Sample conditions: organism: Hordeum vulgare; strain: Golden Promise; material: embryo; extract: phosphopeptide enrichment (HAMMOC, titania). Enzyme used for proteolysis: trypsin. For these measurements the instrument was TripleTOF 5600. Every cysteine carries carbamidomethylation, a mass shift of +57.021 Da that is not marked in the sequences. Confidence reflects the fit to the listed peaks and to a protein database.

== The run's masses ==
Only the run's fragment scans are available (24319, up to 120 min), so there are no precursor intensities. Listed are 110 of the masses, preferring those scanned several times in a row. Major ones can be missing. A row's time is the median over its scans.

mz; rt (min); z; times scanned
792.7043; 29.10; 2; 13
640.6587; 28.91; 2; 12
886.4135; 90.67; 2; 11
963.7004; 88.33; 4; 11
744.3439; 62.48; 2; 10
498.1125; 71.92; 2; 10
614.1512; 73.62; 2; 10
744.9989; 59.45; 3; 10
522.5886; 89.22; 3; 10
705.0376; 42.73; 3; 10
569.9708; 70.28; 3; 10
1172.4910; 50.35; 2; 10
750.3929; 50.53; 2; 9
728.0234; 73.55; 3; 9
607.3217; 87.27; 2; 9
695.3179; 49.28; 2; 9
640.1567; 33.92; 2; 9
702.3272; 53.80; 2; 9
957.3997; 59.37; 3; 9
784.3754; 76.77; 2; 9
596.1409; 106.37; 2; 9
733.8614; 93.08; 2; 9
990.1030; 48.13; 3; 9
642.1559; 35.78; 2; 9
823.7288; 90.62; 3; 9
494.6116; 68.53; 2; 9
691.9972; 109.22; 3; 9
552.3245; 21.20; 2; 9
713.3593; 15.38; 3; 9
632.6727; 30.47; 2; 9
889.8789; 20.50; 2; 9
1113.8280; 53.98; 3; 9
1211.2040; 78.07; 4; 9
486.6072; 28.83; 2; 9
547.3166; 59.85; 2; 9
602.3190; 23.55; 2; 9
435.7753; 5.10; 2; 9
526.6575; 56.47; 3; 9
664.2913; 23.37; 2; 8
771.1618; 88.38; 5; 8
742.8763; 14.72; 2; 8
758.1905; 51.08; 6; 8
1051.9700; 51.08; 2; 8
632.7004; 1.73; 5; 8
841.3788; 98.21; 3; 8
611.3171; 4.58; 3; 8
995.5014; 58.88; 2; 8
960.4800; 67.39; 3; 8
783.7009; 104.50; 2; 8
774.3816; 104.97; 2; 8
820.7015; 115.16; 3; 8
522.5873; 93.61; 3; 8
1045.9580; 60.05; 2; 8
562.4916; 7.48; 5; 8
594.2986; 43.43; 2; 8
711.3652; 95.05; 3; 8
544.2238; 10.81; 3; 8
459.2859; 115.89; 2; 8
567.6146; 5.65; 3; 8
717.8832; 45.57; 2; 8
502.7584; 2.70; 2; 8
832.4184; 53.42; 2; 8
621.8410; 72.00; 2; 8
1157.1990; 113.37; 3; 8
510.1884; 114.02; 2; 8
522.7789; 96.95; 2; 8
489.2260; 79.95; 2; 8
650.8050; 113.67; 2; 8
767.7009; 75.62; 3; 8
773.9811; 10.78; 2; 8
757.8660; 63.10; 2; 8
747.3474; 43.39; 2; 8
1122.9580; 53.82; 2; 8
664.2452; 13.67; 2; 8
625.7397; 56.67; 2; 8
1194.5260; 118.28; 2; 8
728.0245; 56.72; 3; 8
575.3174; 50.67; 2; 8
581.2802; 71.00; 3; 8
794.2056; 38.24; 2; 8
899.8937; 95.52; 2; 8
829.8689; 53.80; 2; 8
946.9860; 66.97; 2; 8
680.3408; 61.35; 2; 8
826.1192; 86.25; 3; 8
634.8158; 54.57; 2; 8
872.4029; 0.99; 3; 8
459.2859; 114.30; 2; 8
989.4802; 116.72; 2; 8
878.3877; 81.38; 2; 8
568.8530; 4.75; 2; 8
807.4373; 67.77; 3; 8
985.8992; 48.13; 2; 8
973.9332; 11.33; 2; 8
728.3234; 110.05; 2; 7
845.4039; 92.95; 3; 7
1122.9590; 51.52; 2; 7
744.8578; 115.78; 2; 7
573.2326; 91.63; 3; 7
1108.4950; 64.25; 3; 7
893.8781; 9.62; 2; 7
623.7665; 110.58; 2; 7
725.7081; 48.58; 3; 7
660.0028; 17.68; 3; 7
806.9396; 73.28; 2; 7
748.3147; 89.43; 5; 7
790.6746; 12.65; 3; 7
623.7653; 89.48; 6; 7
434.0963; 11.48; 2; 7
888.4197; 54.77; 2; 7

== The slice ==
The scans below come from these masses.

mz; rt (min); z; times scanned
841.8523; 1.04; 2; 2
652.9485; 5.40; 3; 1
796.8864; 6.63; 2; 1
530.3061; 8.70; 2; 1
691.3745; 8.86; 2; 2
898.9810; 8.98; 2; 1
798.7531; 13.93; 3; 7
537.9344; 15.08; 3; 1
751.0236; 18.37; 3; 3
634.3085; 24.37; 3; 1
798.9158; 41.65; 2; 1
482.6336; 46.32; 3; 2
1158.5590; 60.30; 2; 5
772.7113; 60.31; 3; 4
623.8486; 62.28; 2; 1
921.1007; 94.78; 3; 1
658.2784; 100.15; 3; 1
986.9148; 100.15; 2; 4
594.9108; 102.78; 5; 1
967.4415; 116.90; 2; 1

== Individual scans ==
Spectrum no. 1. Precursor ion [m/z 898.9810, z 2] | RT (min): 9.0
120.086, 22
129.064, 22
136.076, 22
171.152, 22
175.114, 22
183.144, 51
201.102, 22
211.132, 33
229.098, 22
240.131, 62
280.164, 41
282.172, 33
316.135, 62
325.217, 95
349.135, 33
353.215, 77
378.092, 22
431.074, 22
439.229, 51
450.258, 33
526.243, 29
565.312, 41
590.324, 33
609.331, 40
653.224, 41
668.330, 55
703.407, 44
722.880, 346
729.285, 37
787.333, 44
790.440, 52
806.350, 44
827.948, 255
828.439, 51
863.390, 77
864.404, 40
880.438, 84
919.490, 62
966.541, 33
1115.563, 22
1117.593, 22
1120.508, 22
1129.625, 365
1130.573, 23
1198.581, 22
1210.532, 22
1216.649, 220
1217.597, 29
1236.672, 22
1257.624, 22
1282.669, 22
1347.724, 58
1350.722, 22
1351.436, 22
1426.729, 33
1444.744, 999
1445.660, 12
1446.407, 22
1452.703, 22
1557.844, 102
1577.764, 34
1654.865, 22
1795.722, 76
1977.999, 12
Ions assigned:
590.324	y6
703.407	y7 +L
790.440	y8 +S
919.490	y9 +E
1129.625	y11 +PL
565.312	y11^2
1216.649	y12 +S
1444.744	y14 +PM
722.880	y14^2
1557.844	y15 +L
1654.865	y16 +P
827.948	y16^2
240.131	b3 +AAP
353.215	b4 +L
1426.729	y14-H2O
1347.724	b14-H2O
229.098	internal PM
Top hit: AAPLPMSPLESLASSAVR
Certainty: secure, 99%

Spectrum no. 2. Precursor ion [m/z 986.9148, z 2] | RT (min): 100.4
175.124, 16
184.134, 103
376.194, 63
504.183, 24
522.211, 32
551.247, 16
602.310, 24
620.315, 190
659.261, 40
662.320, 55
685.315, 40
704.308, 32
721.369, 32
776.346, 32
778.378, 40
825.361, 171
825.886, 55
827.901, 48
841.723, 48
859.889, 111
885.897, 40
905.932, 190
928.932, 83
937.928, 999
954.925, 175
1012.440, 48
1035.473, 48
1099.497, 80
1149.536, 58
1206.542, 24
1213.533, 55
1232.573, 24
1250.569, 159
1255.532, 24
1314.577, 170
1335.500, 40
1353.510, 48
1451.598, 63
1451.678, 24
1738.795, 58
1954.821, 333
Ions assigned:
376.194	y3 +SNR
620.315	y5 +PF
721.369	y6 +T
778.378	y7 +G
1012.440	y9 +SM(+15.99)
1099.497	y10 +S
1213.533	y11 +N
1314.577	y12 +T
825.361	y15^2 +PTH
659.261	b6
1353.510	b13
602.310	y5-H2O
1149.536	y11-CH4SO
1250.569	y12-CH4SO
859.889	y16-H3PO4^2
504.183	b5-H2O
662.320	b7-H3PO4
1255.532	b13-H3PO4
1335.500	b13-H2O
937.928	precursor-H3PO4^2
Top hit: VGS(+79.97)PTHTNSSM(+15.99)GTPFSNR
Certainty: secure, 98%

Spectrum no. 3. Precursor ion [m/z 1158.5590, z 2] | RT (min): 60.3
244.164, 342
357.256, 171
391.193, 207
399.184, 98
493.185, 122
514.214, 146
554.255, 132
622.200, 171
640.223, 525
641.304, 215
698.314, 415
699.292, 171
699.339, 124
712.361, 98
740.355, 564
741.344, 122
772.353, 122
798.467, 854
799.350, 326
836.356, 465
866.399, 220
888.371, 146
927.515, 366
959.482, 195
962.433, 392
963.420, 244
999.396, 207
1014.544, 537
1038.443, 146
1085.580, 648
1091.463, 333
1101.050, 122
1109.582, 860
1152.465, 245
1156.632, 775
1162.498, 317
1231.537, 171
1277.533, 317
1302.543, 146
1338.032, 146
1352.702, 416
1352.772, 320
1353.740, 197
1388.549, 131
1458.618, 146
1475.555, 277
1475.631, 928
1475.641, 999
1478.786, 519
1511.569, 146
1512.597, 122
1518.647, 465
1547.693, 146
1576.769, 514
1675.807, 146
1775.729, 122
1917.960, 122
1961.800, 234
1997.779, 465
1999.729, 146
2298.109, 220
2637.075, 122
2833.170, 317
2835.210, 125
Ions assigned:
244.164	y2 +PK
357.256	y3 +L
798.467	y8
927.515	y9 +E
1014.544	y10 +S
1085.580	y11 +A
1156.632	y12 +A
1576.769	y16
1675.807	y17 +V
1917.960	y19 +NQ
959.482	y19^2
1101.050	y22^2 +PSV
399.184	b4
740.355	b7 +NQV
1231.537	b12
1518.647	b15 +ASE
1478.786	y16-H3PO4
866.399	b9-H3PO4
712.361	a7
1109.582	precursor-H3PO4^2
Top hit: DPSVNQVGS(+79.97)PVAASEPSGSILPK
Certainty: secure, 99%

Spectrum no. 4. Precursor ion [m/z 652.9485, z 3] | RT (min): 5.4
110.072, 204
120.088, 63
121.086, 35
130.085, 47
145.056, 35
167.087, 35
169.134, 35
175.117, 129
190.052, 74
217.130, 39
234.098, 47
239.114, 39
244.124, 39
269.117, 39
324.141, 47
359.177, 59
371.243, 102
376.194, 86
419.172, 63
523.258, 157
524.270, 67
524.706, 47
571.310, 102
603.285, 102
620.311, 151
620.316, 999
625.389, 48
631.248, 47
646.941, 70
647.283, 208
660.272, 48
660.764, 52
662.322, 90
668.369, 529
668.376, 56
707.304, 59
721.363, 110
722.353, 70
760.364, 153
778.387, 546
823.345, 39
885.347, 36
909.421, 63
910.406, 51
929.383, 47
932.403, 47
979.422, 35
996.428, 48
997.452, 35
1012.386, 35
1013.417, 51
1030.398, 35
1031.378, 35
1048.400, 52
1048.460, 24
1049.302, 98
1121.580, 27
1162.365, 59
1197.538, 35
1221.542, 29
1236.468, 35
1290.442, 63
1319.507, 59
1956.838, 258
Relative to scan 2, the neutral mass is about 15.99 Da lighter. The peaks in common include scan 2's y3, y5, y6 and y7. Shifted by that mass: that scan's y11 to 1197.538.
Ions assigned:
175.117	y1 +R
376.194	y3 +SN
523.258	y4 +F
620.316	y5 +P
721.363	y6 +T
778.387	y7 +G
909.421	y8 +M
1197.538	y11 +NSS
929.383	y17^2
1048.400	b10
524.706	b10^2
1236.468	b12 +MG
603.285	y5-NH3
760.364	y7-H2O
979.422	y9-NH3
662.322	b7-H3PO4
1030.398	b10-H2O
1031.378	b10-NH3
1319.507	b13-H2O
646.941	precursor-H2O^3
239.114	internal TH
110.072	imm. H
Top hit: VGS(+79.97)PTHTNSSMGTPFSNR
Certainty: uncertain, 60%
Other contenders: VGSPT(+79.97)HTNSSMGTPFSNR - outside chance, 25%; VGSPTHT(+79.97)NSSMGTPFSNR - outside chance, 10%
The site of the modification is ambiguous.

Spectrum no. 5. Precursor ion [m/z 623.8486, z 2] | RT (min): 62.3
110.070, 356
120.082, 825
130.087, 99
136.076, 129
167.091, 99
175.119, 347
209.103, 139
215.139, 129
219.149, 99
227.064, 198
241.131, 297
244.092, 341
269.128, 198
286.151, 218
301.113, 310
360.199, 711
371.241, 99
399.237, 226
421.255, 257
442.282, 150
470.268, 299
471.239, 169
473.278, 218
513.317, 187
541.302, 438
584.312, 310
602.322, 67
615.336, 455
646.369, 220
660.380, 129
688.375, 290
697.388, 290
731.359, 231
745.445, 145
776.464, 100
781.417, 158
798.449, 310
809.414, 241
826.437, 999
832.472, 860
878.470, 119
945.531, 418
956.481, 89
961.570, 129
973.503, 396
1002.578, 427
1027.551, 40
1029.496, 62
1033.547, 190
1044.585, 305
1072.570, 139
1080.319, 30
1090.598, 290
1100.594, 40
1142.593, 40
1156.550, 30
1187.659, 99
Ions assigned:
175.119	y1 +R
421.255	y3 +FV
776.464	y6 +LLE
1090.598	y9 +ENA
286.151	b2 +RE
471.239	b4 +NA
584.312	b5 +L
697.388	b6 +L
826.437	b7 +E
973.503	b8 +F
1072.570	b9 +V
646.369	y5-NH3
269.128	b2-NH3
809.414	b7-NH3
956.481	b8-NH3
798.449	a7
1044.585	a9
615.336	precursor-NH3^2
120.082	imm. F
Top hit: RENALLEFVR
Certainty: secure, 99%
Probably mixed in: DQGISVLTDAVK (2+, m/z 623.34): b2 244.092, b3 301.113, y7 745.445, y8 832.472, y10 1002.578

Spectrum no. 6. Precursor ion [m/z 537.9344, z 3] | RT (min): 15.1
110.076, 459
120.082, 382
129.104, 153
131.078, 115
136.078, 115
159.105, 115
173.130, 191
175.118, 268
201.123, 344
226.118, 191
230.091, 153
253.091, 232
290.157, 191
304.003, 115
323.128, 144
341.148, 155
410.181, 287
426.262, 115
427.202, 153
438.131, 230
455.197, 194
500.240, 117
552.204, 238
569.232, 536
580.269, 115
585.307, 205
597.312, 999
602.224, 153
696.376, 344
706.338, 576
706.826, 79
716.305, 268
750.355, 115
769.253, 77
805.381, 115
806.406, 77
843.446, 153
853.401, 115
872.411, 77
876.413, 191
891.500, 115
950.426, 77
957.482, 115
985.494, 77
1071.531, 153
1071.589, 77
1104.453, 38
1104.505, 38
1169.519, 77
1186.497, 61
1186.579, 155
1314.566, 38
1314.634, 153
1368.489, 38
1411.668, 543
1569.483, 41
Ions assigned:
175.118	y1 +R
427.202	y3 +HD
597.312	y5 +GL
696.376	y6 +V
843.446	y7 +F
957.482	y8 +N
1071.531	y9 +N
1186.579	y10 +D
1314.634	y11 +Q
1411.668	y12 +P
706.338	y12^2
500.240	y13^3 +S
201.123	b2 +IS
410.181	y3-NH3
290.157	y5-H2O^2
1169.519	y10-NH3
173.130	a2
226.118	internal PQ
253.091	internal HD
569.232	internal PQDNN
120.082	imm. F
Top hit: ISPQDNNFVGLHDR
Certainty: secure, 99%

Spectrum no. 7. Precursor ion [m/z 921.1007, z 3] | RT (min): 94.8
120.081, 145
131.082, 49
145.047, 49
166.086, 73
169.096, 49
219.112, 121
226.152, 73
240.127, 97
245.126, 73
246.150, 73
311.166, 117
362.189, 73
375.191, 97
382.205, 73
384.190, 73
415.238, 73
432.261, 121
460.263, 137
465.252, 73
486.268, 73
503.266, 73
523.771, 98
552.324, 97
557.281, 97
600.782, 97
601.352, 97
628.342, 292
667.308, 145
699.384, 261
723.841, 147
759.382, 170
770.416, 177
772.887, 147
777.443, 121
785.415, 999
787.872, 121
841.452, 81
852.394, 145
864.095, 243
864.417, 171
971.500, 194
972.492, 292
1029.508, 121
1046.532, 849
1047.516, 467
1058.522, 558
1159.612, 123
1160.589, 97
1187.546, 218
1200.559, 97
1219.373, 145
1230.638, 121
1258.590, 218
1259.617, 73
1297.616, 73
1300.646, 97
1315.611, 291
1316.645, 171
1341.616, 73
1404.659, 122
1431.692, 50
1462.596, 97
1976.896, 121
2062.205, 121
Ions assigned:
785.415	y7
971.500	y8 +W
1058.522	y9 +S
1187.546	y10 +E
1258.590	y11 +A
1315.611	y12 +G
1200.559	b12
600.782	b12^2
723.841	b14^2 +VM(+15.99)
787.872	b16^2 +GA
852.394	b17^2 +E
1976.896	b19 +SW
1297.616	y12-H2O
Top hit: KTT(+79.97)PPPVAGEAAVM(+15.99)GAESWPALEEAR
Certainty: favoured, 65%
Other contenders: KT(+79.97)TPPPVAGEAAVM(+15.99)GAESWPALEEAR - outside chance, 20%
The site of the modification is ambiguous.

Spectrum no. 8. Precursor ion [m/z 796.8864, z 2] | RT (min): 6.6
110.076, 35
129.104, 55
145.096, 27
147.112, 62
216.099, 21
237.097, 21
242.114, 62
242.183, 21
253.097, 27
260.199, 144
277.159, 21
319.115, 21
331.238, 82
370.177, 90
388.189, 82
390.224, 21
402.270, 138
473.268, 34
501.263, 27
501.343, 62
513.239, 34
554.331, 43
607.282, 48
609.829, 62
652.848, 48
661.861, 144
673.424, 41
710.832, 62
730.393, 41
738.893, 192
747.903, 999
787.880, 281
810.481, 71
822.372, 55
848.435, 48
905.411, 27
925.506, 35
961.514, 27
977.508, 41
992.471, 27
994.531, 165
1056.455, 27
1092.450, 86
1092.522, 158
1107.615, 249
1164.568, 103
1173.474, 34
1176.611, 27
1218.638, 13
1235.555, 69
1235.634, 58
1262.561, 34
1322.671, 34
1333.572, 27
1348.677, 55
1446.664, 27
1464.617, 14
Ions assigned:
147.112	y1 +K
260.199	y2 +L
331.238	y3 +A
402.270	y4 +A
501.343	y5 +V
673.424	y7 +TA
810.481	y8 +H
925.506	y9 +D
1092.522	y10 +S(+79.97)
710.832	y13^2 +SQI
388.189	b4
501.263	b5 +I
1092.450	b10
1262.561	b12 +VA
1333.572	b13 +A
1446.664	b14 +L
129.104	y1-H2O
994.531	y10-H3PO4
1107.615	y11-H3PO4
661.861	y13-H3PO4^2
242.114	b3-H2O
370.177	b4-H2O
822.372	b8-H3PO4
1173.474	b11-H2O
1164.568	b12-H3PO4
1348.677	b14-H3PO4
145.096	a2
747.903	precursor-H3PO4^2
787.880	precursor-H2O^2
216.099	internal SQ
Top hit: ATSQIS(+79.97)DHTAVAALK
Certainty: secure, 99%

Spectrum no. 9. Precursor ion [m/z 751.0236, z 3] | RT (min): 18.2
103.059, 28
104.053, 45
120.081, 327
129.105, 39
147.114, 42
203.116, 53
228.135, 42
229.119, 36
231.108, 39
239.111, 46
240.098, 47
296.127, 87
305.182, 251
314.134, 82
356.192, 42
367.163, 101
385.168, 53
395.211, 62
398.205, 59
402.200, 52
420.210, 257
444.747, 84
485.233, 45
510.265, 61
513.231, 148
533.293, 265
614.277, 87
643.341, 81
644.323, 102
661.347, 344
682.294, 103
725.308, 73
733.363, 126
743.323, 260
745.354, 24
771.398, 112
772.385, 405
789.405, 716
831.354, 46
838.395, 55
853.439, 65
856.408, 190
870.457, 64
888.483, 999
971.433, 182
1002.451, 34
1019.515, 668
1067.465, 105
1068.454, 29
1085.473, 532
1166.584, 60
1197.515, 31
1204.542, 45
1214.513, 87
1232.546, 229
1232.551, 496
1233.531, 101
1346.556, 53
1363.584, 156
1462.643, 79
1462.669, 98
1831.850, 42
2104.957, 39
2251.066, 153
Ions assigned:
147.114	y1 +K
305.182	y3 +GT
420.210	y4 +D
533.293	y5 +L
661.347	y6 +Q
789.405	y7 +Q
395.211	y7^2
888.483	y8 +V
444.747	y8^2
1019.515	y9 +M
510.265	y9^2
1166.584	y10 +F
314.134	b3 +DPT
385.168	b4 +A
513.231	b5 +Q
614.277	b6 +T
743.323	b7 +E
856.408	b8 +L
971.433	b9 +D
1085.473	b10 +N
1232.546	b11 +F
1363.584	b12 +M
1462.643	b13 +V
1831.850	b16 +QQL
2104.957	b19 +DGT
402.200	y4-H2O
643.341	y6-H2O
644.323	y6-NH3
771.398	y7-H2O
772.385	y7-NH3
870.457	y8-H2O
296.127	b3-H2O
367.163	b4-H2O
725.308	b7-H2O
838.395	b8-H2O
1067.465	b10-H2O
1068.454	b10-NH3
1214.513	b11-H2O
1346.556	b12-NH3
485.233	a5
1204.542	a11
745.354	precursor-NH3^3
2251.066	precursor
228.135	internal VQ
229.119	internal LD
356.192	internal VQQ
398.205	internal PTAQ
104.053	imm. M
120.081	imm. F
Top hit: DPTAQTELDNFMVQQLDGTK
Certainty: secure, 98%

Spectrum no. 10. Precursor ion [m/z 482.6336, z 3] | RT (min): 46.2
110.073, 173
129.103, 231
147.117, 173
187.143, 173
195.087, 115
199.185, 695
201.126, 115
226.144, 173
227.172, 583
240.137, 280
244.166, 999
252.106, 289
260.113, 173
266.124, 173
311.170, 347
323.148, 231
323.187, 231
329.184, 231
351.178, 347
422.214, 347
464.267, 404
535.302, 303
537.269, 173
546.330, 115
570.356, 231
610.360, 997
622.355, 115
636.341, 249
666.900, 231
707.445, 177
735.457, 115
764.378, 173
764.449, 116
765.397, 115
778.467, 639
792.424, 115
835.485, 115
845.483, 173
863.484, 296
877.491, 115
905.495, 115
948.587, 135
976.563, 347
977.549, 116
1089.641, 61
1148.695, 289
Ions assigned:
244.166	y2 +PK
570.356	y6
778.467	y8 +AH
546.330	y11^2 +VTI
1148.695	y12 +G
610.360	y13^2 +A
666.900	y14^2 +L
227.172	b2 +LL
1089.641	b12
129.103	y1-H2O
252.106	internal HGG
266.124	internal AHG
329.184	internal AGVT
351.178	internal HGGV
110.073	imm. H
Top hit: LLAGVTIAHGGVIPK
Certainty: secure, 99%

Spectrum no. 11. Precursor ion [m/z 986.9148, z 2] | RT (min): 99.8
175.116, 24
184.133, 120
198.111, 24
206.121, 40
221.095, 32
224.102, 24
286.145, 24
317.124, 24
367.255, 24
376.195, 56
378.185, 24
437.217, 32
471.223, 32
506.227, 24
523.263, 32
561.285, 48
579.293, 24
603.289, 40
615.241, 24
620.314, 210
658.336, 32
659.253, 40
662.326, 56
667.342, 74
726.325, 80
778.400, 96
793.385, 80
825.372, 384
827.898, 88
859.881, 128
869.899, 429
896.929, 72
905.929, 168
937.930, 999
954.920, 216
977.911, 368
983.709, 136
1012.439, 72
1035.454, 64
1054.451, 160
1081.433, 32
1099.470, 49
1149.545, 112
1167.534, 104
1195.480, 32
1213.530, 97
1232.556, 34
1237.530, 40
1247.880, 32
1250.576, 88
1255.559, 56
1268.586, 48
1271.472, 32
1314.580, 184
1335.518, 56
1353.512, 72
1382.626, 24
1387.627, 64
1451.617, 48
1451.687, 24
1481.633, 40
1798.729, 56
Same precursor as scan 2. Recurring here: scan 2's b6, b13, y3, y5, y9, y11, y12 and y15^2.
Ions assigned:
175.116	y1 +R
376.195	y3 +SN
523.263	y4 +F
620.314	y5 +P
778.400	y7 +GT
1012.439	y9 +SM(+15.99)
1099.470	y10 +S
1213.530	y11 +N
1314.580	y12 +T
1451.617	y13 +H
726.325	y13^2
825.372	y15^2 +PT
659.253	b6
1353.512	b13
1798.729	b17
506.227	y4-NH3
603.289	y5-NH3
1250.576	y12-CH4SO
859.881	y16-H3PO4^2
561.285	b6-H3PO4
662.326	b7-H3PO4
1255.559	b13-H3PO4
1335.518	b13-H2O
937.930	precursor-H3PO4^2
954.920	precursor-CH4SO^2
977.911	precursor-H2O^2
437.217	internal PTHT
Top hit: VGS(+79.97)PTHTNSSM(+15.99)GTPFSNR
Certainty: secure, 99%

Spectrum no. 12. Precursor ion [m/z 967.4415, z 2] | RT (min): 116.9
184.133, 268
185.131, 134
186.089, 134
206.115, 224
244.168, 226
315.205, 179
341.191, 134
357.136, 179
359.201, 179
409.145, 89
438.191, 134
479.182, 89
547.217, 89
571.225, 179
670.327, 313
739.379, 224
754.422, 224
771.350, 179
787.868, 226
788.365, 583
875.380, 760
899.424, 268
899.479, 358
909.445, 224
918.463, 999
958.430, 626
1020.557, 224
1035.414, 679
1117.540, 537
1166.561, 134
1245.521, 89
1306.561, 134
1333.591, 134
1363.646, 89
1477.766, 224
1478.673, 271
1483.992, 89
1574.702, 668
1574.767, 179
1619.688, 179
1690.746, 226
Ions assigned:
244.168	y2 +PK
315.205	y3 +A
670.327	y6 +PEE
1363.646	y12
1478.673	y13 +D
357.136	b4
571.225	b6 +VD
771.350	b8 +LS
1619.688	b15
1690.746	b16 +A
438.191	b5-H2O
1166.561	b12-H3PO4
918.463	precursor-H3PO4^2
958.430	precursor-H2O^2
Top hit: SPGDVDLSKPTS(+79.97)PEEAPK
Certainty: uncertain, 50%
Other contenders: SPGDVDLSKPT(+79.97)SPEEAPK - outside chance, 30%; SPGDVDLS(+79.97)KPTSPEEAPK - outside chance, 5%
The site of the modification is ambiguous.

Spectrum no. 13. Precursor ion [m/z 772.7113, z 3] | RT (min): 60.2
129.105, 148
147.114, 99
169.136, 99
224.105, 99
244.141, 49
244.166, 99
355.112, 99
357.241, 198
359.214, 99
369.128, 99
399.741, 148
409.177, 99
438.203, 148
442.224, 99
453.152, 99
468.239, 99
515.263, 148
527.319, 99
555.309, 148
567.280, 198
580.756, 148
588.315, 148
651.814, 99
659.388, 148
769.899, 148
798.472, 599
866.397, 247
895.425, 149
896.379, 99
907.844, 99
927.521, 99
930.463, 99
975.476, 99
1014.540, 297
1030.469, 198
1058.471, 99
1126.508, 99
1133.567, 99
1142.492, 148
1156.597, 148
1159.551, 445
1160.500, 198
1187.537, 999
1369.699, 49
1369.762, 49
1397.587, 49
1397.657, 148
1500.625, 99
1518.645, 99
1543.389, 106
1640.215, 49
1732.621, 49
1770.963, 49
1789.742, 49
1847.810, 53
The same neutral mass as scan 3, at another charge and at about the same time. Shared peaks include scan 3's b15, y2, y8, y9 and y10.
Ions assigned:
147.114	y1 +K
244.166	y2 +P
798.472	y8
399.741	y8^2
927.521	y9 +E
1014.540	y10 +S
1160.500	b11
1518.645	b15
866.397	b9-H3PO4
1142.492	b11-H2O
1133.567	b12-H3PO4
1500.625	b15-H2O
Top hit: DPSVNQVGS(+79.97)PVAASEPSGSILPK
Certainty: favoured, 65%
Other contenders: DPS(+79.97)VNQVGSPVAASEPSGSILPK - outside chance, 25%
The site of the modification is ambiguous.

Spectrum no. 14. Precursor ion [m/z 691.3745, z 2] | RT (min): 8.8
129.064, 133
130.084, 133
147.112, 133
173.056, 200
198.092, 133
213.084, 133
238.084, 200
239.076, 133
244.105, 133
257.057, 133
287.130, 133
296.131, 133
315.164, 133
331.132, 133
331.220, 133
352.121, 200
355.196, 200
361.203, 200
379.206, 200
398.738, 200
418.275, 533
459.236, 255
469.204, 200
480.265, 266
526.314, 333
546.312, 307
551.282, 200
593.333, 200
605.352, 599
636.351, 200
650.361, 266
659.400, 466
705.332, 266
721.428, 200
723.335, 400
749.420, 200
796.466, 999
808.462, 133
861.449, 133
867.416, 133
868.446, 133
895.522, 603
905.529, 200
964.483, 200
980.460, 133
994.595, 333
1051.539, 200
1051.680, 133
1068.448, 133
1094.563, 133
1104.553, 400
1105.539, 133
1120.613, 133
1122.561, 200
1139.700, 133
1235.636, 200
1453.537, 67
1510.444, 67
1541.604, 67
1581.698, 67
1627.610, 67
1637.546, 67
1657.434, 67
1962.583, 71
Ions assigned:
147.112	y1 +K
659.400	y6
796.466	y7 +H
398.738	y7^2
895.522	y8 +V
994.595	y9 +V
526.314	y10^2 +G
605.352	y12^2 +AS
173.056	b2 +GD
723.335	b8
964.483	b10 +LQ
1122.561	b12 +SA
1235.636	b13 +I
130.084	y1-NH3
469.204	b6-H2O
705.332	b8-H2O
1104.553	b12-H2O
1105.539	b12-NH3
1094.563	a12
315.164	internal ASGV
379.206	internal HLQ
Top hit: GDASGVVHLQSAIK
Certainty: secure, 99%

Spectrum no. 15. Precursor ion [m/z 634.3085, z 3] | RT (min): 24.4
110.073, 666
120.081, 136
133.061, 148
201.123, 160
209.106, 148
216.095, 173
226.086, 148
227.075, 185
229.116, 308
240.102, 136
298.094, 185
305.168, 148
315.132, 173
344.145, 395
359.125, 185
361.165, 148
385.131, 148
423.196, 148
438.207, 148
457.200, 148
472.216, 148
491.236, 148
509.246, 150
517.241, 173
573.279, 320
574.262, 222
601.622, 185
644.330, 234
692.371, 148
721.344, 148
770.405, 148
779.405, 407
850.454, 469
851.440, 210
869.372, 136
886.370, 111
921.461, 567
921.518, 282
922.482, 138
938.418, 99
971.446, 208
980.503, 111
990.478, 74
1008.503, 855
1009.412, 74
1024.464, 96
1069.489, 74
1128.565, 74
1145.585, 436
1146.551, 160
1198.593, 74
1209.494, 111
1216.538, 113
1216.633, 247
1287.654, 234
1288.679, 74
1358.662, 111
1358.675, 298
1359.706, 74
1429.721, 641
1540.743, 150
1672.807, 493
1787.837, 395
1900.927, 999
Ions assigned:
692.371	y5
779.405	y6 +S
850.454	y7 +A
921.461	y8 +A
1008.503	y9 +S
1145.585	y10 +H
573.279	y10^2
1287.654	y12 +AA
644.330	y12^2
1358.675	y13 +A
1429.721	y14 +A
1672.807	y16 +DQ
1787.837	y17 +D
229.116	b2 +LD
344.145	b3 +D
1128.565	y10-NH3
1198.593	y11-H2O
1540.743	y15-NH3
438.207	b9-H2O^2
517.241	b11-H2O^2
201.123	a2
315.132	internal DQA
110.073	imm. H
120.081	imm. F
Top hit: LDDQAAAAHSAASQEIFR
Certainty: secure, 99%

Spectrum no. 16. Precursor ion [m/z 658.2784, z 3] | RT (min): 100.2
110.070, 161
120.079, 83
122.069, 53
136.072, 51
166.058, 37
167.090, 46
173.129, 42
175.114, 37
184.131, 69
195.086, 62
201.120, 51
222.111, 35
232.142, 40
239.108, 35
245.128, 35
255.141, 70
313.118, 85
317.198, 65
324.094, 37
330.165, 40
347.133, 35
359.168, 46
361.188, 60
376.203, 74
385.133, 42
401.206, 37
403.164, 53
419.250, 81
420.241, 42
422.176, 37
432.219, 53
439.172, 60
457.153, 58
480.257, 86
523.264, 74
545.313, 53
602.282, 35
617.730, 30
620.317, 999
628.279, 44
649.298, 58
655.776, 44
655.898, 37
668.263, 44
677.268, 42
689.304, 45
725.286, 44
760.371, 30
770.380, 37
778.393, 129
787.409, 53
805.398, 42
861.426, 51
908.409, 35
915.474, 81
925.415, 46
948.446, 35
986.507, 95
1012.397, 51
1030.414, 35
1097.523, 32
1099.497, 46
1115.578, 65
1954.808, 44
Same neutral mass as scan 2, in a different charge state and at about the same time. Recurring here: scan 2's y3, y5, y7 and y10.
Ions assigned:
376.203	y3 +SNR
523.264	y4 +F
620.317	y5 +P
361.188	y6^2 +T
778.393	y7 +G
925.415	y8 +M(+15.99)
1099.497	y10 +SS
324.094	b3 +VGS(+79.97)
677.268	b13^2
359.168	y3-NH3
760.371	y7-H2O
861.426	y8-CH4SO
908.409	y8-NH3
1030.414	b10-H2O
617.730	b12-H2O^2
628.279	b13-H3PO4^2
668.263	b13-H2O^2
245.128	internal PF
403.164	internal M(+15.99)GTP
110.070	imm. H
120.079	imm. F
Top hit: VGS(+79.97)PTHTNSSM(+15.99)GTPFSNR
Certainty: favoured, 80%
Probably mixed in: SLEAQQNLAEGR (2+, m/z 658.33): y2 232.142, b4 401.206, y4 432.219, y7 787.409, y8 915.474, y9 986.507

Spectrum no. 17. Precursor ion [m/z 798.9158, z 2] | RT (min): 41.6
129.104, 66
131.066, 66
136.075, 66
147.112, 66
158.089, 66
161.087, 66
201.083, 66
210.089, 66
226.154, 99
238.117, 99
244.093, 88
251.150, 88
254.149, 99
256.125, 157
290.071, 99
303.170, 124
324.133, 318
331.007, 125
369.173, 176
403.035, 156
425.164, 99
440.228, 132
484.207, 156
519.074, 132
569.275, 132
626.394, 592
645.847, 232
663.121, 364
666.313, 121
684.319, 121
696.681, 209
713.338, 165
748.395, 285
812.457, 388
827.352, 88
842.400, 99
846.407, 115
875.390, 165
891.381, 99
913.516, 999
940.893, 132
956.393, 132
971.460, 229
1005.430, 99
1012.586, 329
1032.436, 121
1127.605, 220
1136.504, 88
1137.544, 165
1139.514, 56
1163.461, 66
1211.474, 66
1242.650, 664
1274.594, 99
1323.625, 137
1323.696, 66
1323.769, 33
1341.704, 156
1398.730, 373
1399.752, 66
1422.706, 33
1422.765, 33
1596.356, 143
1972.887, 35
Ions assigned:
626.394	y5
812.457	y7 +GE
913.516	y8 +T
1012.586	y9 +V
1127.605	y10 +D
1242.650	y11 +D
1341.704	y12 +V
1398.730	y13 +G
748.395	y14^2 +P
256.125	b3 +TPG
684.319	b7
842.400	b9 +TG
1422.706	b14
1323.696	y12-H2O
238.117	b3-H2O
666.313	b7-H2O
254.149	internal PGV
484.207	internal PGVDD
Top hit: TPGVDDVTGEPLIQR
Certainty: secure, 99%

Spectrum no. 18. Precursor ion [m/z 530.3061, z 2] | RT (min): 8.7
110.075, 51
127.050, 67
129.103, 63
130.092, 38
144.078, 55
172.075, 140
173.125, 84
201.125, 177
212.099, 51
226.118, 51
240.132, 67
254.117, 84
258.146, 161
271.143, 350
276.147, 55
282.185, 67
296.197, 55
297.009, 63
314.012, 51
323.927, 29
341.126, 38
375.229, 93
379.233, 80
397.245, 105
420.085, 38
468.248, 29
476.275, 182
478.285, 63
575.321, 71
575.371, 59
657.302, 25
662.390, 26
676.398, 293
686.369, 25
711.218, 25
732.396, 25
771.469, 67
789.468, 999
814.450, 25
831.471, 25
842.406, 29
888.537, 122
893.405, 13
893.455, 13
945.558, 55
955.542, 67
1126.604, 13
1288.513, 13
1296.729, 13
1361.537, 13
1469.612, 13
Ions assigned:
375.229	y3 +VEK
476.275	y4 +T
676.398	y6 +TV
789.468	y7 +L
888.537	y8 +V
945.558	y9 +G
172.075	b2 +NG
271.143	b3 +V
129.103	y1-H2O
258.146	y2-H2O
771.469	y7-H2O
254.117	b3-NH3
468.248	b5-NH3
144.078	a2
201.125	internal TV
Top hit: NGVLTVTVEK
Certainty: secure, 99%

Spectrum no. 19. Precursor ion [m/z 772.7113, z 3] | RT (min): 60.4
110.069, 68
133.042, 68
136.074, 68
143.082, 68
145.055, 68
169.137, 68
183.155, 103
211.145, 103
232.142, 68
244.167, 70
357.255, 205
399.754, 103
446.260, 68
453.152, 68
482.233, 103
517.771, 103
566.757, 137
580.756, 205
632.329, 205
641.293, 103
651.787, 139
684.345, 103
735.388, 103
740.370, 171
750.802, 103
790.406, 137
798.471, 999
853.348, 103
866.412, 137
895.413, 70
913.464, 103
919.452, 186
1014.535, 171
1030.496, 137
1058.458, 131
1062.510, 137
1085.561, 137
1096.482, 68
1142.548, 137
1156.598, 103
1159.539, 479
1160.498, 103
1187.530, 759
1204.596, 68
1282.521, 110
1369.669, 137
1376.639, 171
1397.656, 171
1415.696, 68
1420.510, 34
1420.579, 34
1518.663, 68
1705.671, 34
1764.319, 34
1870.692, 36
Same neutral mass as scan 3, in a different charge state and at about the same time. Shared peaks include that scan's b7, b15, y2, y3, y8 and y10.
Ions assigned:
244.167	y2 +PK
357.255	y3 +L
798.471	y8
1014.535	y10 +SE
1156.598	y12 +AA
641.293	b6
740.370	b7 +V
1160.498	b11
1518.663	b15
866.412	b9-H3PO4
1062.510	b11-H3PO4
1204.596	b13-H3PO4
Top hit: DPSVNQVGS(+79.97)PVAASEPSGSILPK
Certainty: probable, 90%

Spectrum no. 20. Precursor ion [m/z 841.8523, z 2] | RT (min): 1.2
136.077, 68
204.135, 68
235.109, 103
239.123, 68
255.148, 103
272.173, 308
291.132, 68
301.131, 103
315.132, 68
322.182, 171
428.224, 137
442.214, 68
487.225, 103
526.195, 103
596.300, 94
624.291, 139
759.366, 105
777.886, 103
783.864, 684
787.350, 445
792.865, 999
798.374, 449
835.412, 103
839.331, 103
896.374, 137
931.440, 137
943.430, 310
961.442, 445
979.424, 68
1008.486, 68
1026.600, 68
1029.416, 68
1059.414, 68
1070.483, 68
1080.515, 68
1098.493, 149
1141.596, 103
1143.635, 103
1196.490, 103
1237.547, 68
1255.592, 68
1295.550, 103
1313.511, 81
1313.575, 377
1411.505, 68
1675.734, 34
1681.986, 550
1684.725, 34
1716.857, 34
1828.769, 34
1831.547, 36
Ions assigned:
272.173	y2 +PR
526.195	y4 +SS(+79.97)
839.331	y7 +PSE
1059.414	y9 +YG
1196.490	y10 +H
1295.550	y11 +V
487.225	b5
624.291	b6 +H
787.350	b7 +Y
1411.505	b13
255.148	y2-NH3
428.224	y4-H3PO4
798.374	y8-H3PO4
961.442	y9-H3PO4
1098.493	y10-H3PO4
1313.575	b13-H3PO4
792.865	precursor-H3PO4^2
301.131	internal HY
136.077	imm. Y
Top hit: WGSGVHYGPSESS(+79.97)PR
Certainty: probable, 90%
Other contenders: WGSGVHYGPSES(+79.97)SPR - outside chance, 10%
The site of the modification is ambiguous.

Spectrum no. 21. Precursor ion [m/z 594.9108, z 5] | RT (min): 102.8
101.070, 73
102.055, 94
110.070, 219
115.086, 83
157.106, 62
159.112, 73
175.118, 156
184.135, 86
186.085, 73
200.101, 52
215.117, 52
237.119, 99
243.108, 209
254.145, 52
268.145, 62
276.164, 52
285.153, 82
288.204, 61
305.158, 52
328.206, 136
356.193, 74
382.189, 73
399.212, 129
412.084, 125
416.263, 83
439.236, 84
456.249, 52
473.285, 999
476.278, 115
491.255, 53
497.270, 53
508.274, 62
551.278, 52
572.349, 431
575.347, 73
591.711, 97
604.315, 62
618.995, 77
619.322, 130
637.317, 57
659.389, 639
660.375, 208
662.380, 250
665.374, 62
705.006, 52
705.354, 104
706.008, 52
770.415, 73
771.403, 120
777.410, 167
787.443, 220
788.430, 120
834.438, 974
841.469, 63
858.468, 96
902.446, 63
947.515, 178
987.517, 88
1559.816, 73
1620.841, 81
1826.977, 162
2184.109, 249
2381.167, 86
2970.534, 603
Ions assigned:
175.118	y1 +R
288.204	y2 +L
416.263	y3 +Q
473.285	y4 +G
572.349	y5 +V
659.389	y6 +S
787.443	y7 +Q
858.468	y8 +A
987.517	y9 +E
399.212	b3 +RQN
637.317	b5 +HT
1620.841	b13
618.995	b15^3 +PH
705.006	b17^3 +EE
2184.109	b18 +A
456.249	y4-NH3
770.415	y7-NH3
841.469	y8-NH3
268.145	b2-NH3
382.189	b3-NH3
2381.167	b20-H2O
2970.534	precursor
200.101	internal AQ
665.374	internal PNRPLS
101.070	imm. Q
102.055	imm. E
110.070	imm. H
Top hit: RQNHTYRPNRPLSPHEEAQSVGQLR
Certainty: secure, 99%
Probably mixed in: AGNLGDSVTVTR (2+, m/z 595.31): b3 243.108, y2 276.164, b4 356.193, y5 575.347, y6 662.380, y7 777.410, y8 834.438, y9 947.515

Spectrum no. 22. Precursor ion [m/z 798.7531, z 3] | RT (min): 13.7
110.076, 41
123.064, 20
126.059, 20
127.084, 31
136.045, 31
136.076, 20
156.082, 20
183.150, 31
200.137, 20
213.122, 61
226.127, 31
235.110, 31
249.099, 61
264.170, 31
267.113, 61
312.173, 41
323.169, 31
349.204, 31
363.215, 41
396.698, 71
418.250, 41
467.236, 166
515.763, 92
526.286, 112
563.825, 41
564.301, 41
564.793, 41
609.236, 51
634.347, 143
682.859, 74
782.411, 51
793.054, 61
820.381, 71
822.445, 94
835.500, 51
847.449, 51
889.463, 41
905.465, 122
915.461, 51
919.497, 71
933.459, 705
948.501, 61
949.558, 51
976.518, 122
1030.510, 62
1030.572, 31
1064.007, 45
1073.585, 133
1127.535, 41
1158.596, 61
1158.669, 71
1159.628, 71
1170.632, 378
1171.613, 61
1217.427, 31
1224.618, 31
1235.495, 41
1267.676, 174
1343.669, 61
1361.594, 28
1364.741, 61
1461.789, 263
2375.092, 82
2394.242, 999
Ions assigned:
822.445	y8
919.497	y9 +P
976.518	y10 +G
1073.585	y11 +P
1170.632	y12 +P
1267.676	y13 +P
634.347	y13^2
1364.741	y14 +P
682.859	y14^2
1461.789	y15 +P
820.381	b7
933.459	b8 +L
467.236	b8^2
1030.510	b9 +P
515.763	b9^2
564.301	b10^2 +P
1224.618	b11 +P
526.286	b5-H3PO4
312.173	b6-H3PO4^2
835.500	b8-H3PO4
915.461	b8-H2O
418.250	b8-H3PO4^2
563.825	b11-H3PO4^2
905.465	a8
2394.242	precursor
Top hit: RGRSS(+79.97)PVLPPPPPGPPPPAAQNK
Certainty: favoured, 80%
Other contenders: RGRS(+79.97)SPVLPPPPPGPPPPAAQNK - outside chance, 15%
The site of the modification is ambiguous.

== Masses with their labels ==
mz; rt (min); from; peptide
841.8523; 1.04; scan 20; WGSGVHYGPSESS(+79.97)PR (site uncertain)
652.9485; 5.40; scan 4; VGS(+79.97)PTHTNSSMGTPFSNR (site uncertain)
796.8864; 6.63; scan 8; ATSQIS(+79.97)DHTAVAALK
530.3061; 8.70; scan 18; NGVLTVTVEK
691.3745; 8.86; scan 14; GDASGVVHLQSAIK
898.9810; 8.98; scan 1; AAPLPMSPLESLASSAVR
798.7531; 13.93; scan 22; RGRSS(+79.97)PVLPPPPPGPPPPAAQNK (site uncertain)
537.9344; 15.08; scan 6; ISPQDNNFVGLHDR
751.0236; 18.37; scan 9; DPTAQTELDNFMVQQLDGTK
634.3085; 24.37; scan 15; LDDQAAAAHSAASQEIFR
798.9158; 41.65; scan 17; TPGVDDVTGEPLIQR
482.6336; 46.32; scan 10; LLAGVTIAHGGVIPK
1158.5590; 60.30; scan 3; DPSVNQVGS(+79.97)PVAASEPSGSILPK
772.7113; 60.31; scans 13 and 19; DPSVNQVGS(+79.97)PVAASEPSGSILPK
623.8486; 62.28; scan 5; RENALLEFVR
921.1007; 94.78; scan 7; KTT(+79.97)PPPVAGEAAVM(+15.99)GAESWPALEEAR (site uncertain)
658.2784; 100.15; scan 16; VGS(+79.97)PTHTNSSM(+15.99)GTPFSNR (uncertain)
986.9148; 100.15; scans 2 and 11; VGS(+79.97)PTHTNSSM(+15.99)GTPFSNR
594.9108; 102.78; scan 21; RQNHTYRPNRPLSPHEEAQSVGQLR
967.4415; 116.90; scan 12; SPGDVDLSKPTS(+79.97)PEEAPK (site uncertain)